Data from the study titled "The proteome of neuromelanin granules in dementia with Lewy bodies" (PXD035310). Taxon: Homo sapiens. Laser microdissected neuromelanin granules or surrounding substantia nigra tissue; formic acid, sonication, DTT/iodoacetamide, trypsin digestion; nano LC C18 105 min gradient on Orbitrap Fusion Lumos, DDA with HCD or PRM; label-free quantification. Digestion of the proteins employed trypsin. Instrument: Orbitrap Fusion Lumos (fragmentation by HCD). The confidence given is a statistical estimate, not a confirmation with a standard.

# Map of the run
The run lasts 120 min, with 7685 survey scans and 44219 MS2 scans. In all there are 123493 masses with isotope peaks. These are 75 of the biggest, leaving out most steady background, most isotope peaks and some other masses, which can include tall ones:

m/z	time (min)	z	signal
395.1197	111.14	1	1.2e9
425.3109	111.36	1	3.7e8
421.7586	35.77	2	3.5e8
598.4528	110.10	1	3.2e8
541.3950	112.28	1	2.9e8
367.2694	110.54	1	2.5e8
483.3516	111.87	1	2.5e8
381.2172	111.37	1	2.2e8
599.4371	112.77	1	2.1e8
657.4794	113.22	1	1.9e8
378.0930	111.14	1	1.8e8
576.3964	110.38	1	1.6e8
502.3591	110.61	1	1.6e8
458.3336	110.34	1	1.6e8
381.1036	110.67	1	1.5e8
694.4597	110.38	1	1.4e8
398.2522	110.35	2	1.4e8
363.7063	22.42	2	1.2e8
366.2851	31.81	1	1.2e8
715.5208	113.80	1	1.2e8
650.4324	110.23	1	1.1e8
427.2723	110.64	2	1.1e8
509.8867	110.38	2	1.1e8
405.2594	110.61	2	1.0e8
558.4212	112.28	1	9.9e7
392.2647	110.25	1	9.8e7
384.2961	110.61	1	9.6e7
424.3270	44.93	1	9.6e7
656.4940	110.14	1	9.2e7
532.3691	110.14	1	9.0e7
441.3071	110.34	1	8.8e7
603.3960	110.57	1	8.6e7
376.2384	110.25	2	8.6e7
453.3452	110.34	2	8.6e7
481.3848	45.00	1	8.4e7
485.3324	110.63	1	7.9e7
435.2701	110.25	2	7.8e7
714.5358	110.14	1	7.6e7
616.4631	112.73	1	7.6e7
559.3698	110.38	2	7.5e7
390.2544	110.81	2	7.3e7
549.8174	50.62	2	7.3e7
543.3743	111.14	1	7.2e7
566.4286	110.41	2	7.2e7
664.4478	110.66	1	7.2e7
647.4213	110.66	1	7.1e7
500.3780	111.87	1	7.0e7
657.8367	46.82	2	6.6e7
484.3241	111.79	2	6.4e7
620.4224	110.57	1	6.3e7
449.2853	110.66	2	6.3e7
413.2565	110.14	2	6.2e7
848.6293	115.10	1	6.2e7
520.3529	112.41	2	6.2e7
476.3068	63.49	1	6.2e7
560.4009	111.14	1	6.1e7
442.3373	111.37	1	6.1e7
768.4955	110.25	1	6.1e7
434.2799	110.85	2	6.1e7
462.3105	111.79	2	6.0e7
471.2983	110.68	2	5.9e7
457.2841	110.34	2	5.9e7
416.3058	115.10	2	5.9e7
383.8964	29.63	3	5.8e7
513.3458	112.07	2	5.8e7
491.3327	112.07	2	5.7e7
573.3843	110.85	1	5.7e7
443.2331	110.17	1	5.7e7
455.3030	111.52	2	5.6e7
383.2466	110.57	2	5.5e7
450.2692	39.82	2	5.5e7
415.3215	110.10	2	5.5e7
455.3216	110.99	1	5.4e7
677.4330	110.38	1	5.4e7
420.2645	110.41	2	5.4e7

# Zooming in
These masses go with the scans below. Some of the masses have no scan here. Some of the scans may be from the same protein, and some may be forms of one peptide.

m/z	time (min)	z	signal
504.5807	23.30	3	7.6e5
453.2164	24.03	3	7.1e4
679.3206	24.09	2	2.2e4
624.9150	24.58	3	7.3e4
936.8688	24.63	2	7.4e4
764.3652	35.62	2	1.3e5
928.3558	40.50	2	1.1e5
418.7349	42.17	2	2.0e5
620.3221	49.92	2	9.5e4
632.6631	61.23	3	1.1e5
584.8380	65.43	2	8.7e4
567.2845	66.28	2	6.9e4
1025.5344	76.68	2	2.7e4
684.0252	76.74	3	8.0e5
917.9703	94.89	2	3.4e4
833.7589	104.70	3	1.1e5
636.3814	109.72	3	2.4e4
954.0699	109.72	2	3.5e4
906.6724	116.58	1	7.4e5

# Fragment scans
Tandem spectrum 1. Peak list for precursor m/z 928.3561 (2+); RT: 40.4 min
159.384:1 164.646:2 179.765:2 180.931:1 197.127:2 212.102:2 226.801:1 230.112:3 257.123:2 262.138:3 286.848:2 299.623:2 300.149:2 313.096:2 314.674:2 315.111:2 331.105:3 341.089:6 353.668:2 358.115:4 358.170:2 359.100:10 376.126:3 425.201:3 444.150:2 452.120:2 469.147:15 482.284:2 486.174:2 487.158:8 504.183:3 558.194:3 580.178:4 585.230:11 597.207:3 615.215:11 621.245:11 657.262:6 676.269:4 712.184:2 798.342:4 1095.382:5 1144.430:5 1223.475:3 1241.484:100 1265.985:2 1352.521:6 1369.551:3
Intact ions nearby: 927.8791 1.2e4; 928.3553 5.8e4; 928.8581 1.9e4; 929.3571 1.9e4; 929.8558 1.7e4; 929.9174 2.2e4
Matched peaks: 1241.484 y10; 469.147 b4-H2O; 621.245 y10²⁺; 585.230 y4; 615.215 b5; 359.100 b3-NH3; 487.158 b4; 657.262 int. PGC(+57.02)ENV; 1352.521 y11-NH3; 1144.430 y9; 676.269 y11-H2O²⁺; 798.342 y6; 358.115 b3-H2O; 262.138 y2; 558.194 int. PGC(+57.02)EN; 1223.475 y10-H2O; 425.201 y3; 597.207 b5-H2O; 1369.551 y11; 376.126 b3; 444.150 int. PGC(+57.02)E; 315.111 int. PGC(+57.02)
Top candidate: C(+57.02)NTQ(-17.03)QPGC(+57.02)ENVC(+57.02)YDK
Estimated confidence: 0.40
Close rivals: C(+57.02)NTQQ(-17.03)PGC(+57.02)ENVC(+57.02)YDK (confidence 0.25); C(+57.02)N(-17.03)TQQPGC(+57.02)ENVC(+57.02)YDK (confidence 0.10)
The doubt is over which residue is modified.

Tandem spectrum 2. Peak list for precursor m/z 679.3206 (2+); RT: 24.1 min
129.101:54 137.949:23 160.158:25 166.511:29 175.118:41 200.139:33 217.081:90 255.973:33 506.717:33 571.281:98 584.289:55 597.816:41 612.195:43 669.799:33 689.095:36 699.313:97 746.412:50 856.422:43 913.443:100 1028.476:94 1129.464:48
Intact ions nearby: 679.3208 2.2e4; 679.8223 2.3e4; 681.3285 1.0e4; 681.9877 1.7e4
Matched peaks: 913.443 y7; 571.281 y9²⁺; 699.313 y5; 1028.476 y8; 217.081 b2; 584.289 y4; 175.118 y1
Top candidate: SELDTIDSQH(+57.02)R
Estimated confidence: 0.70
Close rivals: -

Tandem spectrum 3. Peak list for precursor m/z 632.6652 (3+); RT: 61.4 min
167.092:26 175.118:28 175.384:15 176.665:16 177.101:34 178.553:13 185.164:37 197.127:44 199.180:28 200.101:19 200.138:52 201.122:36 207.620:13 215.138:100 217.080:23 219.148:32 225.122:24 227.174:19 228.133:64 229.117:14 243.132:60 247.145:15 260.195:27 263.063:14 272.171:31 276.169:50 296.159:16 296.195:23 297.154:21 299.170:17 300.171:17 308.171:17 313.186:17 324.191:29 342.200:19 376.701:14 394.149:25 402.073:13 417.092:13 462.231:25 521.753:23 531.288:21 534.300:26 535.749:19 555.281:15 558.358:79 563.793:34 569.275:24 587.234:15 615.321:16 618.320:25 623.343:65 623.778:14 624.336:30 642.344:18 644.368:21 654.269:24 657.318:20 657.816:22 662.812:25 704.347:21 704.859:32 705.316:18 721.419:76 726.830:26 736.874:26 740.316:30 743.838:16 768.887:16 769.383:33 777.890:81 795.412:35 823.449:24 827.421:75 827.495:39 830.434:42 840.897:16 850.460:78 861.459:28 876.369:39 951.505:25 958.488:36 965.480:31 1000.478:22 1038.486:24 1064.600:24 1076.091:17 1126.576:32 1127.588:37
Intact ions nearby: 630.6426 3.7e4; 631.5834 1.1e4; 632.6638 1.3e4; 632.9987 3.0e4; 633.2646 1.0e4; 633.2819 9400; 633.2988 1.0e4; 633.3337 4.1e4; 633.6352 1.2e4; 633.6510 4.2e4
Matched peaks: 228.133 b2; 200.138 a2; 830.434 y8; 1127.588 y11 isotope; 958.488 y9; 563.793 y11²⁺; 1126.576 y11; 624.336 b6-H2O; 175.118 y1; 531.288 y5; 644.368 y6; 642.344 b6; 299.170 b3; 555.281 y11-NH3²⁺
Top candidate: (+57.02)-AVAIETQPAQGELDAVAR
Estimated confidence: 0.70
Close rivals: -

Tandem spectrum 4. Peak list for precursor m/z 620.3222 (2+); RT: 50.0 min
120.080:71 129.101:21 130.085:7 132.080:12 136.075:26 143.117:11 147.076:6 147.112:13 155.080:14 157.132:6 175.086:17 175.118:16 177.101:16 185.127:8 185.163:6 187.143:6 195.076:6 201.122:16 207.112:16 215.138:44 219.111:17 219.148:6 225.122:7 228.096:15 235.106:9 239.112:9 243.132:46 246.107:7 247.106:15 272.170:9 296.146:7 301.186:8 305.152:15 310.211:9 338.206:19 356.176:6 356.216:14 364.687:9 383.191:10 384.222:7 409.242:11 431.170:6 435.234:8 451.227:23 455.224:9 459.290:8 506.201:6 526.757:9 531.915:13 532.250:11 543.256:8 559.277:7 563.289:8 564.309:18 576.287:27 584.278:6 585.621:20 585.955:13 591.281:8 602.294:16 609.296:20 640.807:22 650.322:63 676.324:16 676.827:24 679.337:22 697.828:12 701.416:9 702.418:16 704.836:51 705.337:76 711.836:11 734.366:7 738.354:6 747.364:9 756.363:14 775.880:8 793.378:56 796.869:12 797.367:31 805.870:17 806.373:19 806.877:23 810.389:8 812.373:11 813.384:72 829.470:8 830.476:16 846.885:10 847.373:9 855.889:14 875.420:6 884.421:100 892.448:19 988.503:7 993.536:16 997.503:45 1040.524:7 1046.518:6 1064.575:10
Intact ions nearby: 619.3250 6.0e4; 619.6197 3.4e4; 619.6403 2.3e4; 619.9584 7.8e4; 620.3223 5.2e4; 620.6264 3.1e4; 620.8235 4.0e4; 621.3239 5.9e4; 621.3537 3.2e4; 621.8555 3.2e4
Matched peaks: 884.421 y7; 813.384 y6; 650.322 y5; 243.132 b2; 997.503 y8; 215.138 a2; 136.075 imm(Y); 338.206 b3-H2O; 175.118 y1; 356.216 b3; 409.242 b4-H2O; 272.170 y2; 563.289 y4; 435.234 y3; 225.122 b2-H2O
Top candidate: ELIAYSQYPR
Estimated confidence: 0.99
Close rivals: -

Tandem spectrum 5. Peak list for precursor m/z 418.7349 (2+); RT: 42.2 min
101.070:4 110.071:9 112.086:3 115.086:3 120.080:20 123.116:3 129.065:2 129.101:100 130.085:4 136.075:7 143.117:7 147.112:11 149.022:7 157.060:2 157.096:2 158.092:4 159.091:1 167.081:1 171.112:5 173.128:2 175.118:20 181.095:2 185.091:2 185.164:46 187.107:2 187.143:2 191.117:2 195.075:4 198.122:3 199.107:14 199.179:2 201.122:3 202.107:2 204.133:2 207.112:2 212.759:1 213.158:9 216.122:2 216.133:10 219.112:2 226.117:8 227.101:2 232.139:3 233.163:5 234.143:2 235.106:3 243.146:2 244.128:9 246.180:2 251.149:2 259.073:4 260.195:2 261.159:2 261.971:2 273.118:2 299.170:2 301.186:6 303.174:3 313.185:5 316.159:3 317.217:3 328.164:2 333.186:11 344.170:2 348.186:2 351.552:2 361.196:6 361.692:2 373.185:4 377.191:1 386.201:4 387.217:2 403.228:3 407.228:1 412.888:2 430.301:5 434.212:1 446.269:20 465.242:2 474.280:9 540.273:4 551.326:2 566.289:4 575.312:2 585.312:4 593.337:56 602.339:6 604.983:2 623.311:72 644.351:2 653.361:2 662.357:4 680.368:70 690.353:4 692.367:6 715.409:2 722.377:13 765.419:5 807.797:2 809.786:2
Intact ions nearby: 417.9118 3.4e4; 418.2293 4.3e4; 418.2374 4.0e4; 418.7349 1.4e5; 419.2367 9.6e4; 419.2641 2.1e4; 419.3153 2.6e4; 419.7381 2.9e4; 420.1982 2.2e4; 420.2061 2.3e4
Matched peaks: 129.101 a1; 680.368 y6; 593.337 y5; 446.269 y4; 120.080 imm(F); 175.118 y1; 333.186 y3; 216.133 a2; 244.128 b2; 226.117 b2-H2O; 233.163 int. FL-CO; 373.185 b3-H2O; 158.092 y1-NH3; 232.139 y2; 112.086 imm(R-NH3); 235.106 int. SF; 316.159 y3-NH3; 261.159 int. FL; 157.096 b1; 207.112 int. SF-CO
Top candidate: (+57.02)-VSFLTGR
Estimated confidence: 0.85
Close rivals: -

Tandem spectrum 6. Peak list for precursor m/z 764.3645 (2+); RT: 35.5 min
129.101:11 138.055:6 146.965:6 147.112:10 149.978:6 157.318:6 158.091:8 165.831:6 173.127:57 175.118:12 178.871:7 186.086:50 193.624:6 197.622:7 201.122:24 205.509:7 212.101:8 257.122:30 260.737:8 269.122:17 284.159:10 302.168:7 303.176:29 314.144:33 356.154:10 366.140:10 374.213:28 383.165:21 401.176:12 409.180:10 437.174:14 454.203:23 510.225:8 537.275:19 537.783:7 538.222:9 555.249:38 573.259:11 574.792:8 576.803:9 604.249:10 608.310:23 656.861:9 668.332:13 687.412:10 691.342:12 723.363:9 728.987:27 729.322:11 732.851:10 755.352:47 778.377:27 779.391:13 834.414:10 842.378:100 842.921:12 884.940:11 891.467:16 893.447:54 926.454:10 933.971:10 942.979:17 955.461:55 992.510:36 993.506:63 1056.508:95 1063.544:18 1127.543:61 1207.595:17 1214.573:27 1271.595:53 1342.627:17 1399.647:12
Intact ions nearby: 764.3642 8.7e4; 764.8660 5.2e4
Matched peaks: 842.378 y8; 1056.508 y10; 1127.543 y11; 173.127 int. LS-CO; 955.461 y9; 1271.595 y13; 186.086 b2; 755.352 y7; 555.249 b7-H2O; 992.510 y10-CH4SO; 314.144 b4; 257.122 b3; 303.176 y3; 374.213 y4; 778.377 y8-CH4SO; 1214.573 y12; 201.122 int. LS; 454.203 b6-H2O; 608.310 y6; 383.165 b5-H2O; 537.275 y5; 1063.544 y11-CH4SO; 1207.595 y13-CH4SO; 1342.627 y14; 891.467 y9-CH4SO; 668.332 b8-H2O; 1399.647 y15; 175.118 y1; 401.176 b5; 573.259 b7; 284.159 int. TLS-H2O; 158.091 a2; 302.168 int. TLS
Top candidate: (+57.02)-AGAGSATLSM(+15.99)AYAGAR
Estimated confidence: 0.85
Close rivals: -

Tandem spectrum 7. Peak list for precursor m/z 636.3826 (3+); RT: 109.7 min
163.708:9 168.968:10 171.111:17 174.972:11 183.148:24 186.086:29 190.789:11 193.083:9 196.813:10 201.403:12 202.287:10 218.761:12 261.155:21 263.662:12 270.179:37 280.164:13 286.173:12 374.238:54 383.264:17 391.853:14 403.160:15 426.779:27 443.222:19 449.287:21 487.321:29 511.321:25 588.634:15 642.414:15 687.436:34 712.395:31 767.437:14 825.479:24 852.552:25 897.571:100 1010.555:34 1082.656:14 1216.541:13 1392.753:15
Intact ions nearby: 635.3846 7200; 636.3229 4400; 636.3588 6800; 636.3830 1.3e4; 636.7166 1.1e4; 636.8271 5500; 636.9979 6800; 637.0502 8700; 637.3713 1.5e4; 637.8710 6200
Matched peaks: 897.571 y8; 374.238 y3; 270.179 b3; 1010.555 b12; 687.436 y6; 712.395 b9; 487.321 y4; 186.086 int. GQ; 511.321 b6; 825.479 b10; 261.155 y2; 449.287 y8²⁺; 383.264 b4; 171.111 b2; 1082.656 y10
Top candidate: VAVLGASGGIGQPLSLLLKN
Estimated confidence: 0.99
Close rivals: -

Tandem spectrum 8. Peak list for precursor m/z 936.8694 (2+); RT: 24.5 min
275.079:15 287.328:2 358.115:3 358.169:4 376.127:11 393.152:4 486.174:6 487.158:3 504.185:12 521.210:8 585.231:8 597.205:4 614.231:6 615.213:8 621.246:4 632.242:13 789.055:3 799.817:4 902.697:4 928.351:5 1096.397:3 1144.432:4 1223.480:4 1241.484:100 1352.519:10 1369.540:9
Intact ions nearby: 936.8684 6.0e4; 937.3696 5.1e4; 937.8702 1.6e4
Matched peaks: 1241.484 y10; 275.079 b2; 632.242 b5; 504.185 b4; 376.127 b3; 1352.519 y11-NH3; 1369.540 y11; 585.231 y4; 615.213 b5-NH3; 486.174 b4-H2O; 614.231 b5-H2O; 928.351 prec-NH3²⁺; 1223.480 y10-H2O; 1144.432 y9; 621.246 y10²⁺; 358.169 int. TQQ; 358.115 b3-H2O; 487.158 b4-NH3
Top candidate: C(+57.02)NTQQPGC(+57.02)ENVC(+57.02)YDK
Estimated confidence: 0.90
Close rivals: -

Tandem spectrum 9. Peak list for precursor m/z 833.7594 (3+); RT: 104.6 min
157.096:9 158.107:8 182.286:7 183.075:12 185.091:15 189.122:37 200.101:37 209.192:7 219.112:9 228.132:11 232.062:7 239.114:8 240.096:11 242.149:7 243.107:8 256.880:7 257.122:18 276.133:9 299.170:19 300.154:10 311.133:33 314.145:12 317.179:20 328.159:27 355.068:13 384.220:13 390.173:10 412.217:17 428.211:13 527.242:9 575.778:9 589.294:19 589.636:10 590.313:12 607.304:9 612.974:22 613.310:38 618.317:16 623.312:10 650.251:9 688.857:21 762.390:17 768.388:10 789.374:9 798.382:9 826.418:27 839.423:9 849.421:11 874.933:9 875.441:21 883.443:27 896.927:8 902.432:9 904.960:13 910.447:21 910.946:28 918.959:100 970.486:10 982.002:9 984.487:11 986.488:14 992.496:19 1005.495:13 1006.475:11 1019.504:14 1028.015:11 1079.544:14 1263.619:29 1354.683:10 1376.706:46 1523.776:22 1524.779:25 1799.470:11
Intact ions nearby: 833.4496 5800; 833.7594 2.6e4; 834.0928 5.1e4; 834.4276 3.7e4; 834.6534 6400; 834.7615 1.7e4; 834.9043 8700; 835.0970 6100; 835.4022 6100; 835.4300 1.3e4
Matched peaks: 918.959 b17²⁺; 1376.706 b13; 200.101 int. AQ; 189.122 y2; 1263.619 b12; 910.946 b17-NH3²⁺ isotope; 328.159 int. AQQ; 883.443 b16²⁺; 826.418 b15²⁺; 1524.779 b14 isotope; 1523.776 b14; 688.857 b13²⁺; 910.447 b17-NH3²⁺; 317.179 y3; 299.170 y3-H2O; 992.496 b18²⁺; 257.122 int. QQ; 762.390 b14²⁺; 412.217 b4; 185.091 b2; 1019.504 b19-NH3²⁺; 384.220 a4; 428.211 y4-NH3; 314.145 int. QNA; 1028.015 b19²⁺; 228.132 int. NI; 300.154 y3-NH3; 623.312 b12-H2O²⁺; 390.173 int. FQN; 768.388 b7; 276.133 int. FQ; 575.778 b11²⁺; 874.933 b16-NH3²⁺; 527.242 b5; 839.423 b8; 219.112 int. AF; 157.096 a2; 243.107 int. QN; 242.149 int. QL
Top candidate: SPNIDQLASHSLLFQNAFAQQAV
Estimated confidence: 0.99
Close rivals: -

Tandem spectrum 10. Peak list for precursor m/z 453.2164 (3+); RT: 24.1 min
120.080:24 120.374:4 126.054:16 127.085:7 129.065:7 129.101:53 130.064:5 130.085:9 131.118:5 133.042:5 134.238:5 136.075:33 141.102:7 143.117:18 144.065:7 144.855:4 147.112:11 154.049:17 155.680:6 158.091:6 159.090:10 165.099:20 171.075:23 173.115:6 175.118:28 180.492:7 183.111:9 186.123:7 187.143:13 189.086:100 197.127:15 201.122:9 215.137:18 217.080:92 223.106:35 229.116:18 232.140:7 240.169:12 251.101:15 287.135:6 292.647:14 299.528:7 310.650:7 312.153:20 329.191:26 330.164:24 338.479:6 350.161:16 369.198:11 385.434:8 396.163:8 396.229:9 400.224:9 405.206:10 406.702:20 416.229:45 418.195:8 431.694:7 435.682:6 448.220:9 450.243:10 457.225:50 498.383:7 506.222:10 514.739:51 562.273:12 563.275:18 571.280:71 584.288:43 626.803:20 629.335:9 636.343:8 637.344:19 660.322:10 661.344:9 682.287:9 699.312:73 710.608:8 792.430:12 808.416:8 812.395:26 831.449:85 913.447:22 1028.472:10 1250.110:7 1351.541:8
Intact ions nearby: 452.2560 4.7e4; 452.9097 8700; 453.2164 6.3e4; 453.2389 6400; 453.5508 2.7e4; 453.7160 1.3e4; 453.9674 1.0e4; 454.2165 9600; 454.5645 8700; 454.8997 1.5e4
Matched peaks: 189.086 a2; 217.080 b2; 699.312 y5; 571.280 y9²⁺; 514.739 y8²⁺; 457.225 y7²⁺; 584.288 y4; 175.118 y1; 812.395 y6; 330.164 b3; 913.447 y7; 406.702 y6²⁺; 312.153 b3-H2O; 626.803 y10-H2O²⁺; 229.116 int. LD; 215.137 int. TI; 350.161 y5²⁺; 197.127 int. TI-H2O; 292.647 y4²⁺; 187.143 int. TI-CO; 562.273 y9-H2O²⁺; 369.198 y2; 506.222 y8-NH3²⁺; 1028.472 y8; 201.122 int. LD-CO; 682.287 y5-NH3; 448.220 y7-H2O²⁺; 158.091 y1-NH3
Top candidate: SELDTIDSQH(+57.02)R
Estimated confidence: 0.75
Close rivals: -

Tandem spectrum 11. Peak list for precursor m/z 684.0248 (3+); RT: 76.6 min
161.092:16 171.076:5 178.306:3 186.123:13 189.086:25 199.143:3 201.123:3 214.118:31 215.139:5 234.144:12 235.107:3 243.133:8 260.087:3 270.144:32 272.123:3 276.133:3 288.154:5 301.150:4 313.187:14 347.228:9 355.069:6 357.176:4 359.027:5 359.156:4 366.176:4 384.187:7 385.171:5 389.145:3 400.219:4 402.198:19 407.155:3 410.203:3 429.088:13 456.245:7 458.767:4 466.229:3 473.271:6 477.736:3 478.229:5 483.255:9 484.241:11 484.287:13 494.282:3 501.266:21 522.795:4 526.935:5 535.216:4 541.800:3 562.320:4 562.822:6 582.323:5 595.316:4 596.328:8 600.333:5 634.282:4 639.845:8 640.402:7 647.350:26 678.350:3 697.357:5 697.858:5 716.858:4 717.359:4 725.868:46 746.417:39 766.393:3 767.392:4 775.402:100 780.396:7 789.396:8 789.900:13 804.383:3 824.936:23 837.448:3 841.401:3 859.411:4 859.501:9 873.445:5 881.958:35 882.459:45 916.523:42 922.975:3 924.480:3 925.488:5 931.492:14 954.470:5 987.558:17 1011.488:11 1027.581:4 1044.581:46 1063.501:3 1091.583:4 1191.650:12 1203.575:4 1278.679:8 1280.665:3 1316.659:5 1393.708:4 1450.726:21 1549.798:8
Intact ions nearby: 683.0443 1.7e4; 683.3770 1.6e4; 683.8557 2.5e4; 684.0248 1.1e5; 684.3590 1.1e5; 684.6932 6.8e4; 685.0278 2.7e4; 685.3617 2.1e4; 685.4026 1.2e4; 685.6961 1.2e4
Matched peaks: 775.402 y15²⁺; 1044.581 y10; 725.868 y14²⁺; 882.459 y17²⁺ isotope; 916.523 y8; 746.417 y6; 881.958 y17²⁺; 270.144 b3-H2O; 214.118 int. VN; 647.350 y5; 189.086 b2; 824.936 y16²⁺; 501.266 b5; 1450.726 y14; 402.198 b4; 987.558 y9; 161.092 a2; 313.187 int. VNV; 931.492 y18²⁺; 186.123 int. VN-CO; 484.287 y4; 234.144 y2; 1191.650 y11; 484.241 b5-NH3; 347.228 y3; 859.501 y7; 483.255 b5-H2O; 639.845 y12²⁺; 1549.798 y15; 596.328 y11²⁺; 1278.679 y12; 384.187 b4-H2O; 473.271 a5; 288.154 b3; 582.323 b6-H2O; 171.076 b2-H2O; 385.171 b4-NH3; 697.858 y13²⁺ isotope; 600.333 b6; 873.445 y17-NH3²⁺; 697.357 y13²⁺; 301.150 int. SVN; 400.219 int. SVNV; 717.359 y14-NH3²⁺; 522.795 y10²⁺; 359.156 int. VGDS; 458.767 y8²⁺; 1393.708 y13; 859.411 b9; 716.858 y14-H2O²⁺; 922.975 y18-NH3²⁺; 272.123 int. VGD; 678.350 prec-NH3³⁺; 494.282 y9²⁺; 260.087 int. GDS; 841.401 b9-H2O; 766.393 y15-H2O²⁺; 1063.501 b11; 201.123 int. LS; 199.143 int. VV; 235.107 int. SF; 407.155 int. GDSF; 276.133 int. FGA
Top candidate: TSVNVVGDSFGAGIVYHLSK
Estimated confidence: 0.99
Close rivals: -

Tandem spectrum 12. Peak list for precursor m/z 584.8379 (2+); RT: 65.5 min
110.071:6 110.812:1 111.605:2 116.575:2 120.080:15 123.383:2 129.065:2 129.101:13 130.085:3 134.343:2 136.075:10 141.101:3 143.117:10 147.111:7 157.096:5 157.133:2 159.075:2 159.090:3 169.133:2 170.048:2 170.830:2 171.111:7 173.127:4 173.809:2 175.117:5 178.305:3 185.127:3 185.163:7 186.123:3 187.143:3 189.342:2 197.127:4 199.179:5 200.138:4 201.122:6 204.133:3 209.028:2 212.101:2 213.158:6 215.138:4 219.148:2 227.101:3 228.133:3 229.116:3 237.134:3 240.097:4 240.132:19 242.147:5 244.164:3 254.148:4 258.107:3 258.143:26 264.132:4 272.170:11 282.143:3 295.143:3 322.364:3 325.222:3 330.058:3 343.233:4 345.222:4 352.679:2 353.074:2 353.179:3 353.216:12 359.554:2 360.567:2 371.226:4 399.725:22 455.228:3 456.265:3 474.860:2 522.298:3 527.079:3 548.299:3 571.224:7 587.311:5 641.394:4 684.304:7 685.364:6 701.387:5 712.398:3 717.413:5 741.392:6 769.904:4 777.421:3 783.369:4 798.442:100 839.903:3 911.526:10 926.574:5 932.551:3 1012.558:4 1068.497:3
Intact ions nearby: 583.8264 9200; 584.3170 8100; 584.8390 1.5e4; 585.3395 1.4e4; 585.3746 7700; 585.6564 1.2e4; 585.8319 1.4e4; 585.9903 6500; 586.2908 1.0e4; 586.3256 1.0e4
Matched peaks: 798.442 y8; 258.143 b3; 399.725 y8²⁺; 240.132 b3-H2O; 129.101 a2; 353.216 b4-H2O; 911.526 y9; 143.117 int. GI-CO; 171.111 int. GI; 201.122 int. VT; 175.117 y1; 701.387 y7; 242.147 int. GAI; 157.096 b2; 345.222 y3; 215.138 int. TL; 371.226 b4; 343.233 a4; 197.127 int. TL-H2O; 173.127 int. VT-CO; 456.265 y9²⁺; 187.143 int. TL-CO; 229.116 int. ID; 185.127 int. AI; 157.133 int. AI-CO; 129.065 int. GA
Top candidate: GVTLPGAIDGIR
Estimated confidence: 0.99
Close rivals: -

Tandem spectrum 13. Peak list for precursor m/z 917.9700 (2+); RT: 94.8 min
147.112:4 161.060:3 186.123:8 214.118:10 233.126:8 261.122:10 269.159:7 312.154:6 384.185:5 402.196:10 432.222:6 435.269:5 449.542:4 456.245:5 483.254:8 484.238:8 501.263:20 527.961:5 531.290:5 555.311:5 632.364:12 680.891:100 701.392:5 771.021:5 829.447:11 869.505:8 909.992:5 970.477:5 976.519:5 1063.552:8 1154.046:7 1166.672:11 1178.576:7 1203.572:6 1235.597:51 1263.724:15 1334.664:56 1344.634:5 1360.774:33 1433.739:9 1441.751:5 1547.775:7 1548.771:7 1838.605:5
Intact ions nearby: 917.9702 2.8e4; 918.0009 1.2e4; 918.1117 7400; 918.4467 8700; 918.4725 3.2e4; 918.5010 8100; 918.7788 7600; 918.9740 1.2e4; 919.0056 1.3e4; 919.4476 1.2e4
Compared with scan 11, the neutral mass is about 215.13 Da lighter. Shared peaks include that scan's b4 and b5. Shifted by that mass: that scan's y4 to 269.159 (y2 here), y5 to 432.222 (y3 here), y6 to 531.290 (y4 here), y8 to 701.392 (y6 here), y10 to 829.447 (y8 here).
Matched peaks: 1334.664 y13; 1235.597 y12; 501.263 b5; 829.447 y8; 214.118 int. VN; 402.196 b4; 1433.739 y14; 1063.552 y10; 186.123 int. VN-CO; 483.254 b5-H2O; 484.238 b5-NH3; 1548.771 b16-H2O; 1178.576 y11; 269.159 y2; 1547.775 y15; 432.222 y3; 384.185 b4-H2O; 976.519 y9; 701.392 y6; 531.290 y4
Top candidate: TSVNVVGDSFGAGIVYHL
Estimated confidence: 0.99
Close rivals: -

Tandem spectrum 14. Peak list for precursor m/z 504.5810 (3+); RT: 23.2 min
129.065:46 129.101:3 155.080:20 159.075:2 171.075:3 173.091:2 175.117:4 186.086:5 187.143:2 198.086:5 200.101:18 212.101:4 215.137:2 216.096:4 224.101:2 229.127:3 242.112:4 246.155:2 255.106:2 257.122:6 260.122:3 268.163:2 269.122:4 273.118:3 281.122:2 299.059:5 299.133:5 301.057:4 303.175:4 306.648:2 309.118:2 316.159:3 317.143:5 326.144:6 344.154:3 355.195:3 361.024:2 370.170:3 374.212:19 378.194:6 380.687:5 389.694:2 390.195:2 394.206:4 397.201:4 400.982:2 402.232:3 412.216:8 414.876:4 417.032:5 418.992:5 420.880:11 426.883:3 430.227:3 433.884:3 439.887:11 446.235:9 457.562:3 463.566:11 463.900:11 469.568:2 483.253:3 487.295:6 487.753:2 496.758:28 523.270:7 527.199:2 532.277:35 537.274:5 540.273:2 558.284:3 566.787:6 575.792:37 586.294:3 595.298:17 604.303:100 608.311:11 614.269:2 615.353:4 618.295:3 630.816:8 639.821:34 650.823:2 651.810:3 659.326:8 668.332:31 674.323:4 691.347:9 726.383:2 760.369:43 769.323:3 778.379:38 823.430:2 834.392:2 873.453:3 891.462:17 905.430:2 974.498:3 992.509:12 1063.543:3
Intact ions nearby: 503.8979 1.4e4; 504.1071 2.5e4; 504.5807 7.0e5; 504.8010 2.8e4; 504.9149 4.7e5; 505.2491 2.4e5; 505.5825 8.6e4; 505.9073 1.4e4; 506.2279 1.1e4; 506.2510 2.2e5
Matched peaks: no assignments
Top candidate: no reliable match

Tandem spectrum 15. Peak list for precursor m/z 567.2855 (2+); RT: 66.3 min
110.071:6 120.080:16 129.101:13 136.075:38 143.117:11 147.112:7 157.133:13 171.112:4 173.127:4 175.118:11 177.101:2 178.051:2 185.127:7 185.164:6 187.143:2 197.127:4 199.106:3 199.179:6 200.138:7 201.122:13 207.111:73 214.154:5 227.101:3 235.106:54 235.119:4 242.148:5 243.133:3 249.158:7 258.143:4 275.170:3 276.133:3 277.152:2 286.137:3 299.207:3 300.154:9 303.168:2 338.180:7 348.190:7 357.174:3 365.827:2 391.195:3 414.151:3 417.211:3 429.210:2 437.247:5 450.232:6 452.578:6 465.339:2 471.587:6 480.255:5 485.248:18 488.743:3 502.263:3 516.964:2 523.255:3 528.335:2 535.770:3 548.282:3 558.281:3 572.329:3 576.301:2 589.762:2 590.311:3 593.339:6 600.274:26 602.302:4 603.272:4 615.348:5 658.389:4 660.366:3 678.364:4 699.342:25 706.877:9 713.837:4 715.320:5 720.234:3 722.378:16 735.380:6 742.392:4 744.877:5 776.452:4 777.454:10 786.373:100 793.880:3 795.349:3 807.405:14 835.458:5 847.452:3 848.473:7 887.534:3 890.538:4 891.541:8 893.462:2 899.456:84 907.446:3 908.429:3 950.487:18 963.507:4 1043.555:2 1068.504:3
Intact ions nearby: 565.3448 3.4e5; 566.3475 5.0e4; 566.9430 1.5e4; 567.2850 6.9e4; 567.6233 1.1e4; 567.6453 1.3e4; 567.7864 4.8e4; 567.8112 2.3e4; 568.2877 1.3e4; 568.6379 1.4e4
Matched peaks: 786.373 y6; 899.456 y7; 207.111 a2; 235.106 b2; 136.075 imm(Y); 600.274 y4; 699.342 y5; 485.248 y3; 120.080 imm(F); 201.122 int. LS; 175.118 y1; 249.158 int. YL-CO; 338.180 y2; 348.190 b3; 450.232 y7²⁺; 173.127 int. LS-CO; 523.255 y8-NH3²⁺; 417.211 b4-H2O; 558.281 prec-H2O²⁺; 277.152 int. YL
Top candidate: AYLSVDFYR
Estimated confidence: 0.99
Close rivals: -

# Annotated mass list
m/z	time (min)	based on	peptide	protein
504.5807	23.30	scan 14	no label	-
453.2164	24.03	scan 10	SELDTIDSQH(+57.02)R (uncertain)	SLC1A2, if the peptide is right
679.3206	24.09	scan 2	SELDTIDSQH(+57.02)R (uncertain)	SLC1A2, if the peptide is right
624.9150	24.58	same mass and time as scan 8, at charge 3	C(+57.02)NTQQPGC(+57.02)ENVC(+57.02)YDK	GJA1
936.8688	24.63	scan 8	C(+57.02)NTQQPGC(+57.02)ENVC(+57.02)YDK	GJA1
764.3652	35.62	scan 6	(+57.02)-AGAGSATLSM(+15.99)AYAGAR	MDH2
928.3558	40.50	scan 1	C(+57.02)NTQ(-17.03)QPGC(+57.02)ENVC(+57.02)YDK (only a guess)	GJA1, if the peptide is right
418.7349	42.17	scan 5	(+57.02)-VSFLTGR	IDS (or a close relative)
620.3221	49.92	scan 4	ELIAYSQYPR	IDS
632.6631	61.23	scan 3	(+57.02)-AVAIETQPAQGELDAVAR (uncertain)	MAP6, if the peptide is right
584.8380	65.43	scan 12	GVTLPGAIDGIR	SLC6A3
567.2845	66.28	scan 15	AYLSVDFYR	SLC6A3
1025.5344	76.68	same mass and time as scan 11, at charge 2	TSVNVVGDSFGAGIVYHLSK	SLC1A2
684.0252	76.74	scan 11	TSVNVVGDSFGAGIVYHLSK	SLC1A2
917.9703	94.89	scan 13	TSVNVVGDSFGAGIVYHL	SLC1A2
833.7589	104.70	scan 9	SPNIDQLASHSLLFQNAFAQQAV	IDS
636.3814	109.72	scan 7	VAVLGASGGIGQPLSLLLKN	MDH2
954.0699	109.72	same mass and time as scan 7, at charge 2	VAVLGASGGIGQPLSLLLKN	MDH2
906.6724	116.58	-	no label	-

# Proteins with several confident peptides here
- Scans 4, 5 and 9: 3 peptides of Iduronate 2-sulfatase (IDS, P22304). These scans cover residues 61-83, 89-95 and 459-468 of its 550 residues. 1 of the peptides could also come from a close relative.
- Scans 6 and 7: 2 peptides of Malate dehydrogenase, mitochondrial (MDH2, P40926). These scans cover residues 27-46 and 242-257 of its 338 residues.
- Scans 11 and 13: 2 peptides of Excitatory amino acid transporter 2 (SLC1A2, P43004). These scans cover residues 479-498 of its 574 residues. Scans 2 and 10 may belong here too.
- Scans 12 and 15: 2 peptides of Sodium-dependent dopamine transporter (SLC6A3, Q01959). These scans cover residues 284-304 of its 620 residues.